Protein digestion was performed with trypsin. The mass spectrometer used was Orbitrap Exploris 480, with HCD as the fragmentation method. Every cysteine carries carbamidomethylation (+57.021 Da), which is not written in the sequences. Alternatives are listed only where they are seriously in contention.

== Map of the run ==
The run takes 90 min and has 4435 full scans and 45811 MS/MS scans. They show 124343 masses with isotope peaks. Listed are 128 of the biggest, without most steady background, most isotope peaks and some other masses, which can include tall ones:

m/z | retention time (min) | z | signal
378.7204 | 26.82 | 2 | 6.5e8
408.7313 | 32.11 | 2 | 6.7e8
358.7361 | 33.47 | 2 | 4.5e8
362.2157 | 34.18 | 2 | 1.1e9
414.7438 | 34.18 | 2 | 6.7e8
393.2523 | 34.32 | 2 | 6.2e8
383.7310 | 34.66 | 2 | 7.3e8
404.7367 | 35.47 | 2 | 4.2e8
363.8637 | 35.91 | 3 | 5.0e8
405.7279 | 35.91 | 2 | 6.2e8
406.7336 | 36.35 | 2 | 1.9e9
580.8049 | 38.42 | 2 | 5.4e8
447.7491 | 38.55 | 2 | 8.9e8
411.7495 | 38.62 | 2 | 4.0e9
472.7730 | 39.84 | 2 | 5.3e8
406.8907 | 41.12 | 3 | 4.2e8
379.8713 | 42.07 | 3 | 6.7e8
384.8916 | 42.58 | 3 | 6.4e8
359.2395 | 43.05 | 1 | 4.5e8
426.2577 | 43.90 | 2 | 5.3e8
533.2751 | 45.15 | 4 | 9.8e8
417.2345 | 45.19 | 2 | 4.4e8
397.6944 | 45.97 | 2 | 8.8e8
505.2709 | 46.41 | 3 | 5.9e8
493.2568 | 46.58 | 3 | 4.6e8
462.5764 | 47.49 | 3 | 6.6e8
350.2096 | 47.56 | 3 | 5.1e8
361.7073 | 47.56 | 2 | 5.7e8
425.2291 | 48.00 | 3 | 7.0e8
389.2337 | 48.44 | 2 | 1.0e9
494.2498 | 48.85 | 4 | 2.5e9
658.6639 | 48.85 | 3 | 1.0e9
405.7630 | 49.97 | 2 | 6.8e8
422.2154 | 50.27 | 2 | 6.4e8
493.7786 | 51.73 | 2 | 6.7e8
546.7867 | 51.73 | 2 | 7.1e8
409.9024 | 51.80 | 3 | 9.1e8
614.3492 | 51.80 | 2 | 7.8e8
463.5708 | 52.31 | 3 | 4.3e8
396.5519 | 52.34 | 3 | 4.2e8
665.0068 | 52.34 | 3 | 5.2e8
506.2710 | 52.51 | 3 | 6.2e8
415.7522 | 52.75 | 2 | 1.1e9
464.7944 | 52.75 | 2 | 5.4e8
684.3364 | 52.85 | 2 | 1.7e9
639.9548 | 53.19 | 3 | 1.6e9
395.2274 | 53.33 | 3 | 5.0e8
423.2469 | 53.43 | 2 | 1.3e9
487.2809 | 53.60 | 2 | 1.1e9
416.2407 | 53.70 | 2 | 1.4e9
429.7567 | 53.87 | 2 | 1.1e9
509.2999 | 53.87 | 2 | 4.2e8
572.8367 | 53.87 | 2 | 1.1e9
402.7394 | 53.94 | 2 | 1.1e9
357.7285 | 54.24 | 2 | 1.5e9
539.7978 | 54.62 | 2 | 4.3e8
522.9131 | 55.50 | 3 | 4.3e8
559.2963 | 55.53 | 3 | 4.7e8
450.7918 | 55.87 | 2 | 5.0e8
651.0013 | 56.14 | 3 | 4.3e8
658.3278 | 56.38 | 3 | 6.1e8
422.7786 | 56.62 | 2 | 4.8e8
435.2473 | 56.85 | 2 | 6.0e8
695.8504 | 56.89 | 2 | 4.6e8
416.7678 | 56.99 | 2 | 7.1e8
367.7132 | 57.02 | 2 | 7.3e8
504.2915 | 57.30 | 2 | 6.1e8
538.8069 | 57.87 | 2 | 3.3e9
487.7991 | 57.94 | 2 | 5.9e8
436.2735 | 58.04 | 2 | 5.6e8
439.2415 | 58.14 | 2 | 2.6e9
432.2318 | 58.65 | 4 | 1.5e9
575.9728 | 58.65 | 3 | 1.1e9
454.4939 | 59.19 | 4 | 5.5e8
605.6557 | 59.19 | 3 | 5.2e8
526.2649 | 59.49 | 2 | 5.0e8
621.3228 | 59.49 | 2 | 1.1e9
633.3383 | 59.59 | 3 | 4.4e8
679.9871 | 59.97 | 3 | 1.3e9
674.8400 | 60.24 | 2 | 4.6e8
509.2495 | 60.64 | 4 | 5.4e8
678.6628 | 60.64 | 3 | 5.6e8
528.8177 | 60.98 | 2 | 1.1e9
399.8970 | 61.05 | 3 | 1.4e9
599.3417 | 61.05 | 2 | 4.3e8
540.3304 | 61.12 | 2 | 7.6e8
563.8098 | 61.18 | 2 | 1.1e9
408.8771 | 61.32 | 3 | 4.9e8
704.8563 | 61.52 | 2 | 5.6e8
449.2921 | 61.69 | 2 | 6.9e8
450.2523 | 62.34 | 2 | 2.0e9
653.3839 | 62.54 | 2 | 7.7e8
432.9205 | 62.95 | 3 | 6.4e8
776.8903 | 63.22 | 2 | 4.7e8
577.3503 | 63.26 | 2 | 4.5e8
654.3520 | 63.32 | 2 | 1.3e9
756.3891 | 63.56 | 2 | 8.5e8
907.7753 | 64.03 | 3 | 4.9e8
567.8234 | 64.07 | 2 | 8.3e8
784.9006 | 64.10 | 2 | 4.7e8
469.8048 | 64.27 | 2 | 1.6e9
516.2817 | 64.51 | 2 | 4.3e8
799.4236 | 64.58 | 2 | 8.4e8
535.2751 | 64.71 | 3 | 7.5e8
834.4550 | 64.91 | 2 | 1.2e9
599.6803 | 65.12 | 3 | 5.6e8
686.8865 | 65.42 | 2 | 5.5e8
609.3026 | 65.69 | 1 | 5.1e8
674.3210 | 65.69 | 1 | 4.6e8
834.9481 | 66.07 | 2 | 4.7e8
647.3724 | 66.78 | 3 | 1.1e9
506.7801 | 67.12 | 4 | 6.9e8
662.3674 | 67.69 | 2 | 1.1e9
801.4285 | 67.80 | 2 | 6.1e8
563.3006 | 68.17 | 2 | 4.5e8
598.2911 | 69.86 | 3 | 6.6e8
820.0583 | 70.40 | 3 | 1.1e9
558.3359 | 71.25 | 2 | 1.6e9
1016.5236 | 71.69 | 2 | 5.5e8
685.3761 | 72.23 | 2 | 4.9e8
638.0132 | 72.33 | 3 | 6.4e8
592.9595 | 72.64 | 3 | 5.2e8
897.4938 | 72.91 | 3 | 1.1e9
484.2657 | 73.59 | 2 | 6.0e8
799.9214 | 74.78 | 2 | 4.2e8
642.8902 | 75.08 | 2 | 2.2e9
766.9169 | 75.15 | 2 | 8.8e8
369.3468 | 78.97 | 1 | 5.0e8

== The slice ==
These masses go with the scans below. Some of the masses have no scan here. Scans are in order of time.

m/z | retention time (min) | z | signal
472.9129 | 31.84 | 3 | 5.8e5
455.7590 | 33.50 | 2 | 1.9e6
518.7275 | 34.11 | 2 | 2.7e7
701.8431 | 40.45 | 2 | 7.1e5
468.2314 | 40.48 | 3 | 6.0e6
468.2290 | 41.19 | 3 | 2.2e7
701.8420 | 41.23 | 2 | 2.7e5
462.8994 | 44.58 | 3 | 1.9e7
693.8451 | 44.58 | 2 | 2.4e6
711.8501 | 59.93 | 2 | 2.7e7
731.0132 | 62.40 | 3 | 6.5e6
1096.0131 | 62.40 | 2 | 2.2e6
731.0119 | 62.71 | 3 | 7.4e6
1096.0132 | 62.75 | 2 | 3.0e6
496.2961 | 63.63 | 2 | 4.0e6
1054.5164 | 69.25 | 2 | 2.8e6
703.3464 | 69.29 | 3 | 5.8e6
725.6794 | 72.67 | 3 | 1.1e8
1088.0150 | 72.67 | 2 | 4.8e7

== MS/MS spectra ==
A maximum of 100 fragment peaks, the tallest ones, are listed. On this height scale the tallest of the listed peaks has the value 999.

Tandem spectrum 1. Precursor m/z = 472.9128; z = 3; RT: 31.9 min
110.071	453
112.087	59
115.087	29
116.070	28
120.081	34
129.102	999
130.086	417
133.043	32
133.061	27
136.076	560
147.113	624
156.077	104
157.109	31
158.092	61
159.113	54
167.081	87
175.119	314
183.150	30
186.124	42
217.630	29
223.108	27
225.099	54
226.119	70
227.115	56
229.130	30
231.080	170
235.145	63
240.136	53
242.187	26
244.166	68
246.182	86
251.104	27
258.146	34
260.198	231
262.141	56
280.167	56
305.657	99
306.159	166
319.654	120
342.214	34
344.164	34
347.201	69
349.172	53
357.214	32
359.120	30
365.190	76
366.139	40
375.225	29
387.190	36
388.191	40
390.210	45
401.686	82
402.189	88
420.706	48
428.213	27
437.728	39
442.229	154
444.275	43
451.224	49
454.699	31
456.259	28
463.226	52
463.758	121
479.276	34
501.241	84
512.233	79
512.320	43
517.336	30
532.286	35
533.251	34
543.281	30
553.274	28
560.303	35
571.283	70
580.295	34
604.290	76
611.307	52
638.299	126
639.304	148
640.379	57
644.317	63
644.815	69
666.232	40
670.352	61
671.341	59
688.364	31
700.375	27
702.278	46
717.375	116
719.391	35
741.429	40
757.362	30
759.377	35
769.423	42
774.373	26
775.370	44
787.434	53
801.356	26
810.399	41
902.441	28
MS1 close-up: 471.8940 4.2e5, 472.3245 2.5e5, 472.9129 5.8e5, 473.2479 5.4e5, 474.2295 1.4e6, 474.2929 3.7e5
Peaks accounted for: 147.11 [y1], 260.20 [y2], 375.23 [y3], 560.30 [y5], 688.36 [y6], 644.82 [y11(2+)], 342.21 [b3], 479.28 [b4], 240.14 [b4(2+)], 365.19 [b6(2+)], 129.10 [y1-H2O], 130.09 [y1-NH3], 242.19 [y2-H2O], 357.21 [y3-H2O], 543.28 [y5-NH3], 670.35 [y6-H2O], 671.34 [y6-NH3], 226.12 [b2-NH3], 420.71 [b7-NH3(2+)], 110.07 [imm H], 136.08 [imm Y]
Proposed sequence: KNVHSYQQGDLK - 99%

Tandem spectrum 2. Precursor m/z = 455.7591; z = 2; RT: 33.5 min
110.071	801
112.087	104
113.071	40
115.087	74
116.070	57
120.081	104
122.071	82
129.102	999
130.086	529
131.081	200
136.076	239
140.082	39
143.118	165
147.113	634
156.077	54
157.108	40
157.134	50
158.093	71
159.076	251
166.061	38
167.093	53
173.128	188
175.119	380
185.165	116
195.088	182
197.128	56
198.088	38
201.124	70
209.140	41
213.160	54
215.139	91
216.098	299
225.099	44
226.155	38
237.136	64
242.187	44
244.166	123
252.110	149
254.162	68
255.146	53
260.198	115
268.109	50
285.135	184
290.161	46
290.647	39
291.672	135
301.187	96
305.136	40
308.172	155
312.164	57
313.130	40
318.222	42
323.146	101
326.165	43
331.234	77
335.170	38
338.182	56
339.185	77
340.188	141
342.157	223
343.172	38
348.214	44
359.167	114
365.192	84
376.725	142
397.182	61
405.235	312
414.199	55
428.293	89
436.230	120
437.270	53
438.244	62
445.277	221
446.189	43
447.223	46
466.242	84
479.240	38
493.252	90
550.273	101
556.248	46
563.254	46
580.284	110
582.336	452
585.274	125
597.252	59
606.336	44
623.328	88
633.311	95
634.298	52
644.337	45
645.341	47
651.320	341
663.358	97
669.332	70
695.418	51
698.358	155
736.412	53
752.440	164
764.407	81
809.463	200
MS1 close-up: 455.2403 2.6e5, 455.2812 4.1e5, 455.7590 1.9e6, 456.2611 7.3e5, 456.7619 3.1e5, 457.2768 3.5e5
Peaks accounted for: 147.11 [y1], 260.20 [y2], 331.23 [y3], 445.28 [y4], 582.34 [y5], 291.67 [y5(2+)], 695.42 [y6], 348.21 [y6(2+)], 752.44 [y7], 376.73 [y7(2+)], 809.46 [y8], 405.24 [y8(2+)], 159.08 [b2], 216.10 [b3], 466.24 [b5], 580.28 [b6], 290.65 [b6(2+)], 651.32 [b7], 326.17 [b7(2+)], 764.41 [b8], 129.10 [y1-H2O], 130.09 [y1-NH3], 242.19 [y2-H2O], 198.09 [b3-H2O], 563.25 [b6-NH3], 633.31 [b7-H2O], 634.30 [b7-NH3], 131.08 [a2], 438.24 [a5], 623.33 [a7], 736.41 [a8], 252.11 [int(HN)], 308.17 [int(GIH)], 323.15 [int(HNA)], 365.19 [int(IHN)], 436.23 [int(IHNA)], 110.07 [imm H]
Proposed sequence: TGGIHNALK - 99%

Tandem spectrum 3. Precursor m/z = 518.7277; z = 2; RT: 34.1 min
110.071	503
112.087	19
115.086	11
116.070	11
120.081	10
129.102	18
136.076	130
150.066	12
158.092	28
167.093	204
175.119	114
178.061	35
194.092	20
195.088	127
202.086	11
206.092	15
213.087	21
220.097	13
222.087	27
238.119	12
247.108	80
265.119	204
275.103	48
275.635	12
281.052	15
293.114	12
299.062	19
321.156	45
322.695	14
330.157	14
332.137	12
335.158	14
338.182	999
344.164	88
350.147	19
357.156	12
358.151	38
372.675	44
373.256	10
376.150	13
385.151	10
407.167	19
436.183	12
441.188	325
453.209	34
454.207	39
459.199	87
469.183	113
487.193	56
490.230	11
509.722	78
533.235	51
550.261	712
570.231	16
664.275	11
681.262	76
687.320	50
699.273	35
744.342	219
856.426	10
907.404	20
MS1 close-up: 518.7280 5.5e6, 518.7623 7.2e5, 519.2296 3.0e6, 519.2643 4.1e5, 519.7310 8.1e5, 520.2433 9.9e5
Peaks accounted for: 175.12 [y1], 338.18 [y2], 453.21 [y3], 550.26 [y4], 275.64 [y4(2+)], 687.32 [y5], 344.16 [y5(2+)], 744.34 [y6], 372.68 [y6(2+)], 907.40 [y7], 454.21 [y7(2+)], 293.11 [b2], 487.19 [b4], 699.27 [b6], 158.09 [y1-NH3], 321.16 [y2-NH3], 436.18 [y3-NH3], 533.24 [y4-NH3], 335.16 [y5-H2O(2+)], 275.10 [b2-H2O], 469.18 [b4-H2O], 681.26 [b6-H2O], 265.12 [a2], 459.20 [a4], 509.72 [parent-H2O(2+)], 167.09 [int(GH-CO)], 195.09 [int(GH)], 213.09 [int(PD)], 350.15 [int(HPD)], 358.15 [int(YGH)], 376.15 [int(PDY)], 407.17 [int(GHPD)], 110.07 [imm H], 112.09 [imm R-NH3], 136.08 [imm Y]
Proposed sequence: EYGHPDYR - 99%

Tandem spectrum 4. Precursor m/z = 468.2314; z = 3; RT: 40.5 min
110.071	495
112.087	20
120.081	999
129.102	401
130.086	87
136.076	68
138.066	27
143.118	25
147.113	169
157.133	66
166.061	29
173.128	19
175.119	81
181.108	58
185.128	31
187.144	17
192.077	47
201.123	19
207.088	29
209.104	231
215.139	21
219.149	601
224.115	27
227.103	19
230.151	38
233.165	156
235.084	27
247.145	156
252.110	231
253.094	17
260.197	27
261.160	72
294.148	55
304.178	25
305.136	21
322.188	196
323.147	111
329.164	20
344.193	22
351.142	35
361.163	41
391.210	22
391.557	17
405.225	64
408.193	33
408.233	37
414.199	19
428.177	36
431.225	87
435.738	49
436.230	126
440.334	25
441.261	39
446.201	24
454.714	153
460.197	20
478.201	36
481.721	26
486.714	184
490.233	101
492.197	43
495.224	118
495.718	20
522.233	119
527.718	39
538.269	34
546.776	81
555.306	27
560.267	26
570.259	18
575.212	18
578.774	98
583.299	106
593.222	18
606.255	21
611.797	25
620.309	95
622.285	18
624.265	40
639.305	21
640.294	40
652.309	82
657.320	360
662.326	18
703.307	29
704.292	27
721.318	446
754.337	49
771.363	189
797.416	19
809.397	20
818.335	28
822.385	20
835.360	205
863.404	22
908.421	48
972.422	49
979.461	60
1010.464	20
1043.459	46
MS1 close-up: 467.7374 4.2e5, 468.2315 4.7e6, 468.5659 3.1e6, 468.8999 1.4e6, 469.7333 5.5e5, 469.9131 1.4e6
Peaks accounted for: 147.11 [y1], 294.15 [y2], 408.19 [y3], 495.22 [y4], 624.27 [y5], 721.32 [y6], 361.16 [y6(2+)], 835.36 [y7], 972.42 [y8], 486.71 [y8(2+)], 1043.46 [y9], 522.23 [y9(2+)], 578.77 [y10(2+)], 652.31 [y11(2+)], 247.15 [b2], 129.10 [y1-H2O], 130.09 [y1-NH3], 230.15 [y2-CH4SO], 344.19 [y3-CH4SO], 431.23 [y4-CH4SO], 478.20 [y4-NH3], 560.27 [y5-CH4SO], 606.26 [y5-H2O], 657.32 [y6-CH4SO], 703.31 [y6-H2O], 704.29 [y6-NH3], 329.16 [y6-CH4SO(2+)], 771.36 [y7-CH4SO], 818.34 [y7-NH3], 908.42 [y8-CH4SO], 454.71 [y8-CH4SO(2+)], 979.46 [y9-CH4SO], 490.23 [y9-CH4SO(2+)], 546.78 [y10-CH4SO(2+)], 570.26 [y10-NH3(2+)], 620.31 [y11-CH4SO(2+)], 219.15 [a2], 157.13 [int(IA-CO)], 181.11 [int(AH-CO)], 185.13 [int(IA)], 209.10 [int(AH)], 224.12 [int(HN-CO)], 227.10 [int(PE)], 233.17 [int(FI-CO)], 252.11 [int(HN)], 261.16 [int(FI)], 322.19 [int(IAH)], 323.15 [int(AHN)], 428.18 [int(NPES)], 436.23 [int(IAHN)], 575.21 [int(PESNM[Oxidation])], 110.07 [imm H], 120.08 [imm F]
Proposed sequence: VFIAHNPESNM[Oxidation]K - 99%

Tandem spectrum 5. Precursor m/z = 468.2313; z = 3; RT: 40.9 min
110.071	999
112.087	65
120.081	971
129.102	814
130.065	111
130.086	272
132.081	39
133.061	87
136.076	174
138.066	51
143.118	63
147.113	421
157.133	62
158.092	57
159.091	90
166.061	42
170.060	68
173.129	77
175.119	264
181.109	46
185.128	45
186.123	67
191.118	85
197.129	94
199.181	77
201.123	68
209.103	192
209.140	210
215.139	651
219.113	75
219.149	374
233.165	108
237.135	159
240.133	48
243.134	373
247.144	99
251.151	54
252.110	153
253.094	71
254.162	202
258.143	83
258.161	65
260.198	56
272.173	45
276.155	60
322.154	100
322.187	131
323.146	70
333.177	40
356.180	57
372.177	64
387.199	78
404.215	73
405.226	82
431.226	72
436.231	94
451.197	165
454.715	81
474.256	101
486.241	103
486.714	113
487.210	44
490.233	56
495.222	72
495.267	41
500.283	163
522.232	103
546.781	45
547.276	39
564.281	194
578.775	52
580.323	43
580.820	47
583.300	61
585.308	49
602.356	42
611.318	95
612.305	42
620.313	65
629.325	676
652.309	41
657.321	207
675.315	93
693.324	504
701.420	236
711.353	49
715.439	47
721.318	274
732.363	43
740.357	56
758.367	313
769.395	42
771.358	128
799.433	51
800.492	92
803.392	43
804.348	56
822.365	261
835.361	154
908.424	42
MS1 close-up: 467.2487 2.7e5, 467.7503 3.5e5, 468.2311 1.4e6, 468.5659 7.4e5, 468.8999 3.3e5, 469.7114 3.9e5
The same precursor as scan 4 and at about the same time. The peaks in common include that scan's y1, y4, y6, y7, y8(2+), y9(2+), y10(2+) and y11(2+).
Peaks accounted for: 147.11 [y1], 495.22 [y4], 721.32 [y6], 835.36 [y7], 486.71 [y8(2+)], 522.23 [y9(2+)], 578.78 [y10(2+)], 652.31 [y11(2+)], 247.14 [b2], 129.10 [y1-H2O], 130.09 [y1-NH3], 431.23 [y4-CH4SO], 657.32 [y6-CH4SO], 771.36 [y7-CH4SO], 908.42 [y8-CH4SO], 454.72 [y8-CH4SO(2+)], 490.23 [y9-CH4SO(2+)], 620.31 [y11-CH4SO(2+)], 333.18 [b6-NH3(2+)], 219.15 [a2], 322.19 [int(IAH)], 323.15 [int(AHN)], 436.23 [int(IAHN)], 110.07 [imm H], 120.08 [imm F]
Proposed sequence: VFIAHNPESNM[Oxidation]K - 99%

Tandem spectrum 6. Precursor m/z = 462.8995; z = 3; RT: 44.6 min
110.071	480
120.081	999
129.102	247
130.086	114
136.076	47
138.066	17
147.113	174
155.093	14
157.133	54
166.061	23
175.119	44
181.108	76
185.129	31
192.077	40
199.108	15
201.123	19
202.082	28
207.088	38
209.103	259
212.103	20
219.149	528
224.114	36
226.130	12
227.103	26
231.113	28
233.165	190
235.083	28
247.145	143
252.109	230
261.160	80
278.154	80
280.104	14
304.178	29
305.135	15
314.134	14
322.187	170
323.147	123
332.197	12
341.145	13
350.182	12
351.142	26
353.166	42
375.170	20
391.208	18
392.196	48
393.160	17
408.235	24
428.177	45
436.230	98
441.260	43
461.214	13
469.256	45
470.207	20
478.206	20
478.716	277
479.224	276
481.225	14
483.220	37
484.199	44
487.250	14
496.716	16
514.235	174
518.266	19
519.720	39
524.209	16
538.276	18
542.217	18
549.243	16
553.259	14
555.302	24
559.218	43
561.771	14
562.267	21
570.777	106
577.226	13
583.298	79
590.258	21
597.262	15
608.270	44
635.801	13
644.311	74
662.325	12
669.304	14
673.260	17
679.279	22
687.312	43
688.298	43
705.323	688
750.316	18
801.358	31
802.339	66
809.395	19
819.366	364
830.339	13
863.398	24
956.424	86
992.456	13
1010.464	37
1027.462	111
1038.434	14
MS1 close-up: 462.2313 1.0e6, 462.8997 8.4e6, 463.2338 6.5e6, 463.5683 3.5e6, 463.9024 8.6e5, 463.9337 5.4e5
Against scan 5, this peptide measures about 16.00 Da lighter. The peaks in common include scan 5's b2 and y1. Shifted by that mass, divided by the ion's charge: that scan's y4 to 479.22, y6 to 705.32, y7 to 819.37, y8(2+) to 478.72, y9(2+) to 514.24.
Peaks accounted for: 147.11 [y1], 278.15 [y2], 392.20 [y3], 479.22 [y4], 608.27 [y5], 705.32 [y6], 353.17 [y6(2+)], 819.37 [y7], 956.42 [y8], 478.72 [y8(2+)], 1027.46 [y9], 514.24 [y9(2+)], 570.78 [y10(2+)], 644.31 [y11(2+)], 247.15 [b2], 129.10 [y1-H2O], 130.09 [y1-NH3], 375.17 [y3-NH3], 461.21 [y4-H2O], 231.11 [y4-H2O(2+)], 590.26 [y5-H2O], 687.31 [y6-H2O], 688.30 [y6-NH3], 801.36 [y7-H2O], 802.34 [y7-NH3], 470.21 [y8-NH3(2+)], 561.77 [y10-H2O(2+)], 562.27 [y10-NH3(2+)], 635.80 [y11-NH3(2+)], 219.15 [a2], 157.13 [int(IA-CO)], 181.11 [int(AH-CO)], 185.13 [int(IA)], 199.11 [int(PE-CO)], 202.08 [int(SN)], 209.10 [int(AH)], 212.10 [int(NP)], 224.11 [int(HN-CO)], 227.10 [int(PE)], 233.17 [int(FI-CO)], 252.11 [int(HN)], 261.16 [int(FI)], 314.13 [int(PES)], 322.19 [int(IAH)], 323.15 [int(AHN)], 332.20 [int(FIA)], 341.15 [int(NPE)], 428.18 [int(NPES)], 436.23 [int(IAHN)], 469.26 [int(FIAH)], 478.21 [int(HNPE)], 559.22 [int(PESNM)], 110.07 [imm H], 120.08 [imm F]
Proposed sequence: VFIAHNPESNMK - 99%

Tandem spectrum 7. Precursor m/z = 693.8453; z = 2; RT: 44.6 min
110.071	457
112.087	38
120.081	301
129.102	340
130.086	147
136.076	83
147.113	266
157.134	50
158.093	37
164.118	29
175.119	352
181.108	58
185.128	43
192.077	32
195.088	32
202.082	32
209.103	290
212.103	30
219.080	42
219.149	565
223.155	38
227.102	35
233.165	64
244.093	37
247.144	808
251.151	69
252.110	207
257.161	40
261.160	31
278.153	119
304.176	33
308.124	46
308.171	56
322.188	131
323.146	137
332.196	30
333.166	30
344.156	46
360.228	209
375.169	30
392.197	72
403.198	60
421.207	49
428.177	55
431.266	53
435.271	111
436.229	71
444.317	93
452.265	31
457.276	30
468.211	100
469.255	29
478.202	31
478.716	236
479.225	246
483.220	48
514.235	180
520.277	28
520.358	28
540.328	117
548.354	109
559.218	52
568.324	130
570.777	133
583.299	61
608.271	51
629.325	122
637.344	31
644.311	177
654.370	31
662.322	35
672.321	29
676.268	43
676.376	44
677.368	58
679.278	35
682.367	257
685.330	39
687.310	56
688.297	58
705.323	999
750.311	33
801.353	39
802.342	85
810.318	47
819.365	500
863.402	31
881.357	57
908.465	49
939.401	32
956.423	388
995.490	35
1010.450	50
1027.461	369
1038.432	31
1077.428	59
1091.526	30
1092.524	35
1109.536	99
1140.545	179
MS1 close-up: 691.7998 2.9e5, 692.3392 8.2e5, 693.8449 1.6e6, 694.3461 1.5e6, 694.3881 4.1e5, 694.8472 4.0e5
Same neutral mass as scan 6, in a different charge state and at about the same time. Shared peaks include scan 6's y6, y7, y8, y8(2+), y9, y9(2+), y10(2+) and y11(2+).
Peaks accounted for: 147.11 [y1], 278.15 [y2], 392.20 [y3], 479.23 [y4], 608.27 [y5], 705.32 [y6], 819.37 [y7], 956.42 [y8], 478.72 [y8(2+)], 1027.46 [y9], 514.24 [y9(2+)], 1140.55 [y10], 570.78 [y10(2+)], 644.31 [y11(2+)], 247.14 [b2], 360.23 [b3], 431.27 [b4], 568.32 [b5], 682.37 [b6], 908.47 [b8], 995.49 [b9], 1109.54 [b10], 129.10 [y1-H2O], 130.09 [y1-NH3], 375.17 [y3-NH3], 687.31 [y6-H2O], 688.30 [y6-NH3], 344.16 [y6-H2O(2+)], 801.35 [y7-H2O], 802.34 [y7-NH3], 939.40 [y8-NH3], 1091.53 [b10-H2O], 219.15 [a2], 540.33 [a5], 654.37 [a6], 685.33 [parent-NH3(2+)], 157.13 [int(IA-CO)], 181.11 [int(AH-CO)], 185.13 [int(IA)], 202.08 [int(SN)], 209.10 [int(AH)], 212.10 [int(NP)], 227.10 [int(PE)], 233.17 [int(FI-CO)], 252.11 [int(HN)], 261.16 [int(FI)], 322.19 [int(IAH)], 323.15 [int(AHN)], 332.20 [int(FIA)], 428.18 [int(NPES)], 436.23 [int(IAHN)], 469.26 [int(FIAH)], 478.20 [int(HNPE)], 559.22 [int(PESNM)], 110.07 [imm H], 120.08 [imm F], 1092.52 [b10-H2O M+1]
Proposed sequence: VFIAHNPESNMK - 99%

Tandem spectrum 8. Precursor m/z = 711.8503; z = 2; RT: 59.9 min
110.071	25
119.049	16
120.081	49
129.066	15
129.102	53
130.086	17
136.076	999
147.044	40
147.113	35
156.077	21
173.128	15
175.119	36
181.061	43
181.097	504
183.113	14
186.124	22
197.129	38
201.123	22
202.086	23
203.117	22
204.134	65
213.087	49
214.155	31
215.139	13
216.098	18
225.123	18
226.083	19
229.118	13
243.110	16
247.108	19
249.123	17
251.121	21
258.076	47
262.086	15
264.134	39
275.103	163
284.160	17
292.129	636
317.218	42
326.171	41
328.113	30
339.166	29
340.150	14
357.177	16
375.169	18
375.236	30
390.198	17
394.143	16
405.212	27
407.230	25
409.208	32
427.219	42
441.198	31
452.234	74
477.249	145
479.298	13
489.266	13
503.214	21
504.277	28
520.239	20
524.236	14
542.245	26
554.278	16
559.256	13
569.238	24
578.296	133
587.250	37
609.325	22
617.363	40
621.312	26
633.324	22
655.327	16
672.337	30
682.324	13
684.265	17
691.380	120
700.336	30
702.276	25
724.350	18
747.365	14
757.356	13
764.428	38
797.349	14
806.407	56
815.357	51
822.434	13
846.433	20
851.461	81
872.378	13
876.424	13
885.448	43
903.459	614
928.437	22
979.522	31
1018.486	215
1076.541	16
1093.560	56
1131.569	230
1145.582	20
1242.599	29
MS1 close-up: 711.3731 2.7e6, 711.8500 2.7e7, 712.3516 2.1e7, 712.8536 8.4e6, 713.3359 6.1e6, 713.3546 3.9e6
Peaks accounted for: 147.11 [y1], 204.13 [y2], 317.22 [y3], 477.25 [y4], 578.30 [y5], 691.38 [y6], 806.41 [y7], 903.46 [y8], 452.23 [y8(2+)], 1018.49 [y9], 1131.57 [y10], 292.13 [b2], 405.21 [b3], 520.24 [b4], 129.10 [y1-H2O], 130.09 [y1-NH3], 186.12 [y2-H2O], 885.45 [y8-H2O], 1242.60 [y11-NH3], 621.31 [y11-H2O(2+)], 275.10 [b2-NH3], 503.21 [b4-NH3], 928.44 [b8-H2O], 264.13 [a2], 197.13 [int(LT-H2O)], 201.12 [int(ID-CO)], 213.09 [int(DP)], 215.14 [int(LT)], 229.12 [int(ID)], 262.09 [int(TC)], 326.17 [int(IDP)], 328.11 [int(DPD)], 357.18 [int(QID)], 375.17 [int(LTC)], 427.22 [int(PDLT)], 441.20 [int(IDPD)], 587.25 [int(PDLTC)], 700.34 [int(PDLTCL)], 136.08 [imm Y]
Proposed sequence: YQIDPDLTCLGK - 99%

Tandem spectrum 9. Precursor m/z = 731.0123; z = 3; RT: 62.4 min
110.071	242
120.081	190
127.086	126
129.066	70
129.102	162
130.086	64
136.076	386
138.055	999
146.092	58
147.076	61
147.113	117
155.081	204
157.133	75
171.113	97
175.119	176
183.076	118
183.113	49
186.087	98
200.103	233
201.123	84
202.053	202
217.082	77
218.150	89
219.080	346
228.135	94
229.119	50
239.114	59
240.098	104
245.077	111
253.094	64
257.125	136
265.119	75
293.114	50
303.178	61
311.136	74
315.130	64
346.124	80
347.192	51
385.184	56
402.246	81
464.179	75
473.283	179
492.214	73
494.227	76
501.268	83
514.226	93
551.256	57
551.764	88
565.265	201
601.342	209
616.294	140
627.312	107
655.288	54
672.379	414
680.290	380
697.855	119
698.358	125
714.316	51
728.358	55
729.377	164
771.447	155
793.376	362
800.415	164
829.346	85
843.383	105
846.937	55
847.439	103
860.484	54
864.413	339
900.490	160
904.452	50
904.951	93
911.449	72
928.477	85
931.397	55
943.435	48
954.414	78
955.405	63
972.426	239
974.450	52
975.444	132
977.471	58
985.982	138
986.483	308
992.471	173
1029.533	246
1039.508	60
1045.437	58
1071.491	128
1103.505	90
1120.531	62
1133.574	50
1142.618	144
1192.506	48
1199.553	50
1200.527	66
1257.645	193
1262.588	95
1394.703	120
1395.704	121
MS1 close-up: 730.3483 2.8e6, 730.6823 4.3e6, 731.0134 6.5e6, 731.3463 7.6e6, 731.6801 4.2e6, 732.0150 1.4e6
Peaks accounted for: 147.11 [y1], 218.15 [y2], 347.19 [y3], 494.23 [y4], 565.27 [y5], 680.29 [y6], 793.38 [y7], 864.41 [y8], 992.47 [y9], 1120.53 [y10], 200.10 [b2], 257.13 [b3], 385.18 [b4], 514.23 [b5], 627.31 [b6], 728.36 [b7], 843.38 [b8], 972.43 [b9], 1071.49 [b10], 1199.55 [b11], 129.10 [y1-H2O], 130.09 [y1-NH3], 201.12 [y2-NH3], 501.27 [y5-CH4SO], 616.29 [y6-CH4SO], 729.38 [y7-CH4SO], 800.42 [y8-CH4SO], 928.48 [y9-CH4SO], 975.44 [y9-NH3], 1103.51 [y10-NH3], 551.76 [y10-H2O(2+)], 183.08 [b2-NH3], 239.11 [b3-H2O], 240.10 [b3-NH3], 954.41 [b9-H2O], 955.41 [b9-NH3], 315.13 [int(GQE)], 346.12 [int(TDE)]
Proposed sequence: AQGQELTDEVQQAIDAM[Oxidation]EAK - 99%

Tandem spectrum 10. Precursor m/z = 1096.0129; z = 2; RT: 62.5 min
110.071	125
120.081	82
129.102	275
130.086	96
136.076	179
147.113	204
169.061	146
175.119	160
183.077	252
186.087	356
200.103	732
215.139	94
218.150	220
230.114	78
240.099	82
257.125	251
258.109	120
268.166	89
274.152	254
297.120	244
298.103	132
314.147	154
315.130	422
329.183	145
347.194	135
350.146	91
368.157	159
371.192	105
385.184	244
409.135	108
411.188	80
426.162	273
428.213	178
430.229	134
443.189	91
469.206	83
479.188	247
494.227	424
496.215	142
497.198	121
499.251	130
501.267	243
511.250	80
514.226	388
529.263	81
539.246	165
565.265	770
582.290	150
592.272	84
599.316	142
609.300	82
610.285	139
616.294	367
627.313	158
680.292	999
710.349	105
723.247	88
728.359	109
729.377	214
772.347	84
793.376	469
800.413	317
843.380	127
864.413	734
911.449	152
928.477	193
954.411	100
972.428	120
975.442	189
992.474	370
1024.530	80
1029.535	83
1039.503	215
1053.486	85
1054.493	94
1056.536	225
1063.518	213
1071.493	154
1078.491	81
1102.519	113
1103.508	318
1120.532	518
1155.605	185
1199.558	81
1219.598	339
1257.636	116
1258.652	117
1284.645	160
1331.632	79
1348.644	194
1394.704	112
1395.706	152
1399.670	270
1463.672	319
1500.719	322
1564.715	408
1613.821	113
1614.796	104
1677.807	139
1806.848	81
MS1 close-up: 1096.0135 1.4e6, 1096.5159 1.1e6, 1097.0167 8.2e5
The same neutral mass as scan 9, in a different charge state and at about the same time. Shared peaks include scan 9's y3, y4, y5, y6, y7, y8, y9 and y10.
Peaks accounted for: 147.11 [y1], 218.15 [y2], 347.19 [y3], 494.23 [y4], 565.27 [y5], 680.29 [y6], 793.38 [y7], 864.41 [y8], 992.47 [y9], 1120.53 [y10], 1219.60 [y11], 1348.64 [y12], 1463.67 [y13], 1564.72 [y14], 1677.81 [y15], 1806.85 [y16], 200.10 [b2], 257.13 [b3], 385.18 [b4], 514.23 [b5], 627.31 [b6], 728.36 [b7], 843.38 [b8], 972.43 [b9], 1071.49 [b10], 1199.56 [b11], 129.10 [y1-H2O], 130.09 [y1-NH3], 329.18 [y3-H2O], 430.23 [y4-CH4SO], 501.27 [y5-CH4SO], 616.29 [y6-CH4SO], 729.38 [y7-CH4SO], 800.41 [y8-CH4SO], 928.48 [y9-CH4SO], 975.44 [y9-NH3], 1056.54 [y10-CH4SO], 1102.52 [y10-H2O], 1103.51 [y10-NH3], 1155.61 [y11-CH4SO], 1284.65 [y12-CH4SO], 1399.67 [y13-CH4SO], 1500.72 [y14-CH4SO], 183.08 [b2-NH3], 240.10 [b3-NH3], 368.16 [b4-NH3], 496.22 [b5-H2O], 497.20 [b5-NH3], 609.30 [b6-H2O], 610.29 [b6-NH3], 710.35 [b7-H2O], 954.41 [b9-H2O], 1053.49 [b10-H2O], 599.32 [a6], 186.09 [int(QG)], 215.14 [int(LT)], 230.11 [int(QE-CO)], 258.11 [int(QE)], 297.12 [int(GQE-H2O)], 314.15 [int(QGQ)], 315.13 [int(GQE)], 371.19 [int(QEL)], 428.21 [int(GQEL)], 443.19 [int(QGQE)], 1054.49 [b10-H2O M+1]
Proposed sequence: AQGQELTDEVQQAIDAM[Oxidation]EAK - 99%

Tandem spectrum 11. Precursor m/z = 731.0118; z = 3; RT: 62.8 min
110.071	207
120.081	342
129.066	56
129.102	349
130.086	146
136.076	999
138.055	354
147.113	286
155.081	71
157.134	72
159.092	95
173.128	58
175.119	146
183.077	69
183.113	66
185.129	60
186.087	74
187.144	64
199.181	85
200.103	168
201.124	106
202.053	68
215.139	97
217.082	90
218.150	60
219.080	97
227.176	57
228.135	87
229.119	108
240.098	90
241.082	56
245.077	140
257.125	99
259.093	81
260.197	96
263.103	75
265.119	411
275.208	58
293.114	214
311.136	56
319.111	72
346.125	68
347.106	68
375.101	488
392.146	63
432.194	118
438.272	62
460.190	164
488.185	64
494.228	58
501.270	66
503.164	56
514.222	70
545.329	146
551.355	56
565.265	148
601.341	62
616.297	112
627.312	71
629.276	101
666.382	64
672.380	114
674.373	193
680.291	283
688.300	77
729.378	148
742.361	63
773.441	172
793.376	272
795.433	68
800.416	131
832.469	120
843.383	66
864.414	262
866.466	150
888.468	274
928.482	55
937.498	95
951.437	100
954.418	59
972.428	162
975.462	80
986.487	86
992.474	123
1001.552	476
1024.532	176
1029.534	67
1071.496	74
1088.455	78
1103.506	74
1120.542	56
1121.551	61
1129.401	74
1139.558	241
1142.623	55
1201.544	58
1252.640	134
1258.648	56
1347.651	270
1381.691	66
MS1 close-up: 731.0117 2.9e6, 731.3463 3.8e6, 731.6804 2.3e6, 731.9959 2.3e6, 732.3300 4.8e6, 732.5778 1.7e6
Same precursor as scan 9 and at about the same time. Shared peaks include scan 9's y1, y2, y4, y5, y6, y7, y8 and y9.
Peaks accounted for: 147.11 [y1], 218.15 [y2], 494.23 [y4], 565.27 [y5], 680.29 [y6], 793.38 [y7], 864.41 [y8], 992.47 [y9], 200.10 [b2], 257.13 [b3], 514.22 [b5], 627.31 [b6], 843.38 [b8], 972.43 [b9], 1071.50 [b10], 129.10 [y1-H2O], 130.09 [y1-NH3], 201.12 [y2-NH3], 501.27 [y5-CH4SO], 616.30 [y6-CH4SO], 729.38 [y7-CH4SO], 800.42 [y8-CH4SO], 1103.51 [y10-NH3], 183.08 [b2-NH3], 240.10 [b3-NH3], 954.42 [b9-H2O], 346.13 [int(TDE)]
Proposed sequence: AQGQELTDEVQQAIDAM[Oxidation]EAK - 99%

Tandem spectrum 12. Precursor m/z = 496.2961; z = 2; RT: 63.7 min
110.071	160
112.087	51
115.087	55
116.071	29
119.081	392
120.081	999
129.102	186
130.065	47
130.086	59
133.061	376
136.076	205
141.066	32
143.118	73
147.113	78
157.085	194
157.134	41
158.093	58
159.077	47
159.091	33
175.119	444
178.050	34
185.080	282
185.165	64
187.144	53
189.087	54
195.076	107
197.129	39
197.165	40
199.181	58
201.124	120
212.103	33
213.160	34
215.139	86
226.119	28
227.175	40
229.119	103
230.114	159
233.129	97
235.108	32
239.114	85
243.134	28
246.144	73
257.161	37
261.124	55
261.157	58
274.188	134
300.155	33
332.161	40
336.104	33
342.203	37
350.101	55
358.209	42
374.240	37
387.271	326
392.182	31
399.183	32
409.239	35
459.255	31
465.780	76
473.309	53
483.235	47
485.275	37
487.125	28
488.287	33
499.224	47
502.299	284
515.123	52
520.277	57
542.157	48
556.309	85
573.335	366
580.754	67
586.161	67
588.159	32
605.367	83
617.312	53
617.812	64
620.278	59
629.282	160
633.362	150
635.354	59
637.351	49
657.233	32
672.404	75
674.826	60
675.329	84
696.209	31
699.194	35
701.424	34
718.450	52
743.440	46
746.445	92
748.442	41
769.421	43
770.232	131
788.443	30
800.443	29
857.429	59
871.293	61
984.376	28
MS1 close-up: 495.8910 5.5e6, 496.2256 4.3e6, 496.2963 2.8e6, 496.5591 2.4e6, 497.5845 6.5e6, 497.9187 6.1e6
Peaks accounted for: none
Proposed sequence: no peptide assigned

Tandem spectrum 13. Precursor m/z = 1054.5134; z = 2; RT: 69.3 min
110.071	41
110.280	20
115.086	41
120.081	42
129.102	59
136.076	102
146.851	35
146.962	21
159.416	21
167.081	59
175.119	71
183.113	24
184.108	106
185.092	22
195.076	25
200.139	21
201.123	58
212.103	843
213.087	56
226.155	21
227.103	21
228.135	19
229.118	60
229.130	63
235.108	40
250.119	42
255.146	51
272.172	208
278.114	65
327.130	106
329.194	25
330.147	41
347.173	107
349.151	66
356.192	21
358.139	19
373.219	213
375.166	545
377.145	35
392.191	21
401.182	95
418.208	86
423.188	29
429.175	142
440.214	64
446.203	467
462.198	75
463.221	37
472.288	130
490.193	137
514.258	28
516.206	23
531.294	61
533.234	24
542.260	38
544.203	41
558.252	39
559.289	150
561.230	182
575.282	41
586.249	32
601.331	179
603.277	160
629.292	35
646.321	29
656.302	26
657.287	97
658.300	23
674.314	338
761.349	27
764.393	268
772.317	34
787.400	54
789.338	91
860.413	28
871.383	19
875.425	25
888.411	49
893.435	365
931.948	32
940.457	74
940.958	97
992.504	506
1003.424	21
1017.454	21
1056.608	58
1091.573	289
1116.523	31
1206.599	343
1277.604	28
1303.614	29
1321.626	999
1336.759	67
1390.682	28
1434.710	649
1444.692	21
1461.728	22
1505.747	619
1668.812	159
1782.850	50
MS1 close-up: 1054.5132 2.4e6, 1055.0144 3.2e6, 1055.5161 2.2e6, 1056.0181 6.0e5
Peaks accounted for: 175.12 [y1], 272.17 [y2], 373.22 [y3], 472.29 [y4], 601.33 [y5], 764.39 [y6], 893.44 [y7], 992.50 [y8], 1091.57 [y9], 1206.60 [y10], 1321.63 [y11], 1434.71 [y12], 1505.75 [y13], 1668.81 [y14], 1782.85 [y15], 940.46 [y16(2+)], 229.12 [b2], 440.21 [b4], 603.28 [b5], 674.31 [b6], 787.40 [b7], 1017.45 [b9], 1116.52 [b10], 255.15 [y2-NH3], 356.19 [y3-NH3], 875.43 [y7-H2O], 1303.61 [y11-H2O], 931.95 [y16-NH3(2+)], 423.19 [b4-NH3], 586.25 [b5-NH3], 656.30 [b6-H2O], 657.29 [b6-NH3], 201.12 [a2], 575.28 [a5], 646.32 [a6], 184.11 [int(PN-CO)], 185.09 [int(DP-CO)], 212.10 [int(PN)], 213.09 [int(DP)], 235.11 [int(YA)], 250.12 [int(NY-CO)], 278.11 [int(NY)], 327.13 [int(DPN)], 349.15 [int(NYA)], 375.17 [int(PNY)], 446.20 [int(PNYA)], 463.22 [int(YAID)], 490.19 [int(DPNY)], 559.29 [int(PNYAI)], 136.08 [imm Y], 940.96 [y16(2+) M+1]
Proposed sequence: IDPNYAIDDVVEYEVTPR - 99%

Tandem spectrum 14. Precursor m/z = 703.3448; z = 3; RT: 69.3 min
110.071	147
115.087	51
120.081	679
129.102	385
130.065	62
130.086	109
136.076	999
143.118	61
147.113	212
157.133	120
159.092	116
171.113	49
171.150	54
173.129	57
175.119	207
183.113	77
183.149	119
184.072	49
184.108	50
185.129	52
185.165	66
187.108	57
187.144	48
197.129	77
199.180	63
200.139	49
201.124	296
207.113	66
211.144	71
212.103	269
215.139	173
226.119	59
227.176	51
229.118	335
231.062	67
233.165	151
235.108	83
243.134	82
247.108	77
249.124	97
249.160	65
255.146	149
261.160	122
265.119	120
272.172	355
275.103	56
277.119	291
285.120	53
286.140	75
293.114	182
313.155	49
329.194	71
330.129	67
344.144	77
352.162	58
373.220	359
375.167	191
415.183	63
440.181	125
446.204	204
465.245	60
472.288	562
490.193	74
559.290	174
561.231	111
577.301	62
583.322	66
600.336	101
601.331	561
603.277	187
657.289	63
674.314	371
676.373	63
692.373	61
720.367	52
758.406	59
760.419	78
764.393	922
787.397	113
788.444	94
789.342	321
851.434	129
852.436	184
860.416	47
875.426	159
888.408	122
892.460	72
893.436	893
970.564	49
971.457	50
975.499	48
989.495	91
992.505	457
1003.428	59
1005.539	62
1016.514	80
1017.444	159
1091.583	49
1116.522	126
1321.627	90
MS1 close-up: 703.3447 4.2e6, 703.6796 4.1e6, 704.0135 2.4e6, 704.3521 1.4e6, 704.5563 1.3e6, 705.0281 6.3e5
The same neutral mass as scan 13, at another charge and at about the same time. Shared peaks include scan 13's y3, y4, y5, y6, y7, y8, y9 and y11.
Peaks accounted for: 175.12 [y1], 272.17 [y2], 373.22 [y3], 472.29 [y4], 601.33 [y5], 764.39 [y6], 893.44 [y7], 992.51 [y8], 1091.58 [y9], 1321.63 [y11], 229.12 [b2], 603.28 [b5], 674.31 [b6], 787.40 [b7], 1017.44 [b9], 1116.52 [b10], 255.15 [y2-NH3], 583.32 [y5-H2O], 875.43 [y7-H2O], 657.29 [b6-NH3], 201.12 [a2], 157.13 [int(AI-CO)], 184.11 [int(PN-CO)], 185.13 [int(AI)], 207.11 [int(YA-CO)], 212.10 [int(PN)], 231.06 [int(DD)], 235.11 [int(YA)], 265.12 [int(EY-CO)], 275.10 [int(EY-H2O)], 293.11 [int(EY)], 330.13 [int(DDV)], 344.14 [int(IDD)], 375.17 [int(PNY)], 415.18 [int(AIDD)], 446.20 [int(PNYA)], 490.19 [int(DPNY)], 559.29 [int(PNYAI)], 136.08 [imm Y]
Proposed sequence: IDPNYAIDDVVEYEVTPR - 99%

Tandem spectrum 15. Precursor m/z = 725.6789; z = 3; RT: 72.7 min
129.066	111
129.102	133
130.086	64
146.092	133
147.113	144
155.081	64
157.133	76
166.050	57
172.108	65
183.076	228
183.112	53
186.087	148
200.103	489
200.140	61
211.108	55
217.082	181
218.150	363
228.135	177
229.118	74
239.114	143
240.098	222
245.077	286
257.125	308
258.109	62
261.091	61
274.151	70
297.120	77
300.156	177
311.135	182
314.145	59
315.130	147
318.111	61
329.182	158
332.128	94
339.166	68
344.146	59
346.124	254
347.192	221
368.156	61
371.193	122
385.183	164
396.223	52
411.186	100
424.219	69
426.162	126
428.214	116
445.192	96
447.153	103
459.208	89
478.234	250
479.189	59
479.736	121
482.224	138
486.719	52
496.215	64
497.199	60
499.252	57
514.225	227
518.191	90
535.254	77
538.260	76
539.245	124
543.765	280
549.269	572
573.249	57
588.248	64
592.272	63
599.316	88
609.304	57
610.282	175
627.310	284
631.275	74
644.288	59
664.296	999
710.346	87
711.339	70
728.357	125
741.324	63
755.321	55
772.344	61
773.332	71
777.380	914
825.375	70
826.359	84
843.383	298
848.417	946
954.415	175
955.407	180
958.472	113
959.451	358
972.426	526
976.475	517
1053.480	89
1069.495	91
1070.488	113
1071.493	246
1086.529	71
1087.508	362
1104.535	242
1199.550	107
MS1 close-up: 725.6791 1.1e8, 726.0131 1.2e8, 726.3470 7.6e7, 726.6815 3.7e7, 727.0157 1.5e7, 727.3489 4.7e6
Relative to scan 10, the neutral mass is about 16.00 Da lighter. Recurring here: scan 10's b7, b8, b9, b10, b11, y1, y2 and y3. Moved by the same mass: scan 10's y4 to 478.23, y5 to 549.27, y6 to 664.30, y7 to 777.38, y8 to 848.42.
Peaks accounted for: 147.11 [y1], 218.15 [y2], 347.19 [y3], 478.23 [y4], 549.27 [y5], 664.30 [y6], 777.38 [y7], 848.42 [y8], 976.48 [y9], 1104.54 [y10], 200.10 [b2], 257.13 [b3], 385.18 [b4], 514.23 [b5], 627.31 [b6], 728.36 [b7], 843.38 [b8], 972.43 [b9], 1071.49 [b10], 1199.55 [b11], 129.10 [y1-H2O], 130.09 [y1-NH3], 200.14 [y2-H2O], 329.18 [y3-H2O], 958.47 [y9-H2O], 959.45 [y9-NH3], 479.74 [y9-H2O(2+)], 1086.53 [y10-H2O], 1087.51 [y10-NH3], 543.77 [y10-H2O(2+)], 183.08 [b2-NH3], 239.11 [b3-H2O], 240.10 [b3-NH3], 368.16 [b4-NH3], 496.22 [b5-H2O], 497.20 [b5-NH3], 609.30 [b6-H2O], 610.28 [b6-NH3], 710.35 [b7-H2O], 825.38 [b8-H2O], 826.36 [b8-NH3], 954.42 [b9-H2O], 955.41 [b9-NH3], 1053.48 [b10-H2O], 172.11 [a2], 599.32 [a6], 186.09 [int(QG)], 211.11 [int(EV-H2O)], 217.08 [int(TD)], 228.14 [int(VQ)], 229.12 [int(EV)], 245.08 [int(DE)], 258.11 [int(QE)], 261.09 [int(ME)], 297.12 [int(GQE-H2O)], 300.16 [int(AID)], 314.15 [int(QGQ)], 315.13 [int(GQE)], 318.11 [int(DAM)], 332.13 [int(AME)], 344.15 [int(DEV)], 346.12 [int(TDE)], 371.19 [int(QEL)], 428.21 [int(GQEL)], 445.19 [int(TDEV)], 447.15 [int(DAME)], 459.21 [int(ELTD)]
Proposed sequence: AQGQELTDEVQQAIDAMEAK - 95%

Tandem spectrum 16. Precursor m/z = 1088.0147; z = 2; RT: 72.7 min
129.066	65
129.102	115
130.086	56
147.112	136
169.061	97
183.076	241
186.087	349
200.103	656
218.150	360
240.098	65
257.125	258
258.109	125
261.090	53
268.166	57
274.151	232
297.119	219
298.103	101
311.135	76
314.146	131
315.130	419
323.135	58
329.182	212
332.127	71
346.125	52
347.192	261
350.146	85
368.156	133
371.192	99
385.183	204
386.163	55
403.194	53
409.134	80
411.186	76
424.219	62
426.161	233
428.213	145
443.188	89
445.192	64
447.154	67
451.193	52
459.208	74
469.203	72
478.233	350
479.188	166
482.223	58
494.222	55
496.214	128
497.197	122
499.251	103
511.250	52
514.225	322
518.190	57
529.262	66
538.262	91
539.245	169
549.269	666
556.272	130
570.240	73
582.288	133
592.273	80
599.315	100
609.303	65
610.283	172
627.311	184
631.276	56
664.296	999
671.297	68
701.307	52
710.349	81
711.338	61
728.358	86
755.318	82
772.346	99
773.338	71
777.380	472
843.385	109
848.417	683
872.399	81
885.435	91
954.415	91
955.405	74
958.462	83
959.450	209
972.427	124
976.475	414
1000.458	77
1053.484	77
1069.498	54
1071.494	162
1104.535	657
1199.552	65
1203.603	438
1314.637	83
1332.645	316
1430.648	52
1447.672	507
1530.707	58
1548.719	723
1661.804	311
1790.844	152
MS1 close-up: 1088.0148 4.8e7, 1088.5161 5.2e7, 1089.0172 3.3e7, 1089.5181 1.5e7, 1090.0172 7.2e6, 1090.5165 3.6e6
The same neutral mass as scan 15, at another charge and at about the same time. Shared peaks include that scan's y3, y4, y5, y6, y7, y8, y9 and y10.
Peaks accounted for: 147.11 [y1], 218.15 [y2], 347.19 [y3], 478.23 [y4], 549.27 [y5], 664.30 [y6], 777.38 [y7], 848.42 [y8], 976.48 [y9], 1104.54 [y10], 1203.60 [y11], 1332.65 [y12], 1447.67 [y13], 1548.72 [y14], 1661.80 [y15], 1790.84 [y16], 200.10 [b2], 257.13 [b3], 385.18 [b4], 514.23 [b5], 627.31 [b6], 728.36 [b7], 843.39 [b8], 972.43 [b9], 1071.49 [b10], 1199.55 [b11], 129.10 [y1-H2O], 130.09 [y1-NH3], 329.18 [y3-H2O], 958.46 [y9-H2O], 959.45 [y9-NH3], 1314.64 [y12-H2O], 1430.65 [y13-NH3], 1530.71 [y14-H2O], 183.08 [b2-NH3], 240.10 [b3-NH3], 368.16 [b4-NH3], 496.21 [b5-H2O], 497.20 [b5-NH3], 609.30 [b6-H2O], 610.28 [b6-NH3], 710.35 [b7-H2O], 954.42 [b9-H2O], 955.41 [b9-NH3], 1053.48 [b10-H2O], 599.32 [a6], 186.09 [int(QG)], 258.11 [int(QE)], 261.09 [int(ME)], 297.12 [int(GQE-H2O)], 314.15 [int(QGQ)], 315.13 [int(GQE)], 332.13 [int(AME)], 346.13 [int(TDE)], 371.19 [int(QEL)], 428.21 [int(GQEL)], 443.19 [int(QGQE)], 445.19 [int(TDEV)], 447.15 [int(DAME)], 459.21 [int(ELTD)]
Proposed sequence: AQGQELTDEVQQAIDAMEAK - 99%

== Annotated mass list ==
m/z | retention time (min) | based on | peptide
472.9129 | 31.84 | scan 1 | KNVHSYQQGDLK
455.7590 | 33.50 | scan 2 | TGGIHNALK
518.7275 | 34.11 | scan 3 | EYGHPDYR
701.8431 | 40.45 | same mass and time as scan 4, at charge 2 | VFIAHNPESNM[Oxidation]K
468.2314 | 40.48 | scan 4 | VFIAHNPESNM[Oxidation]K
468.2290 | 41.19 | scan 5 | VFIAHNPESNM[Oxidation]K
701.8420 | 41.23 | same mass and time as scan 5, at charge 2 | VFIAHNPESNM[Oxidation]K
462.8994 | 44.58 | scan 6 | VFIAHNPESNMK
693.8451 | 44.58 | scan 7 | VFIAHNPESNMK
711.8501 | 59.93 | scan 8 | YQIDPDLTCLGK
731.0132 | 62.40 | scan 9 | AQGQELTDEVQQAIDAM[Oxidation]EAK
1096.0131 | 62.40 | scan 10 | AQGQELTDEVQQAIDAM[Oxidation]EAK
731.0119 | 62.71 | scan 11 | AQGQELTDEVQQAIDAM[Oxidation]EAK
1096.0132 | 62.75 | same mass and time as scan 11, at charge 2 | AQGQELTDEVQQAIDAM[Oxidation]EAK
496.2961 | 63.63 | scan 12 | unassigned
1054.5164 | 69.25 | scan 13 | IDPNYAIDDVVEYEVTPR
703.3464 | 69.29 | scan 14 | IDPNYAIDDVVEYEVTPR
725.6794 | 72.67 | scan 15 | AQGQELTDEVQQAIDAMEAK
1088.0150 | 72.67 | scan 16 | AQGQELTDEVQQAIDAMEAK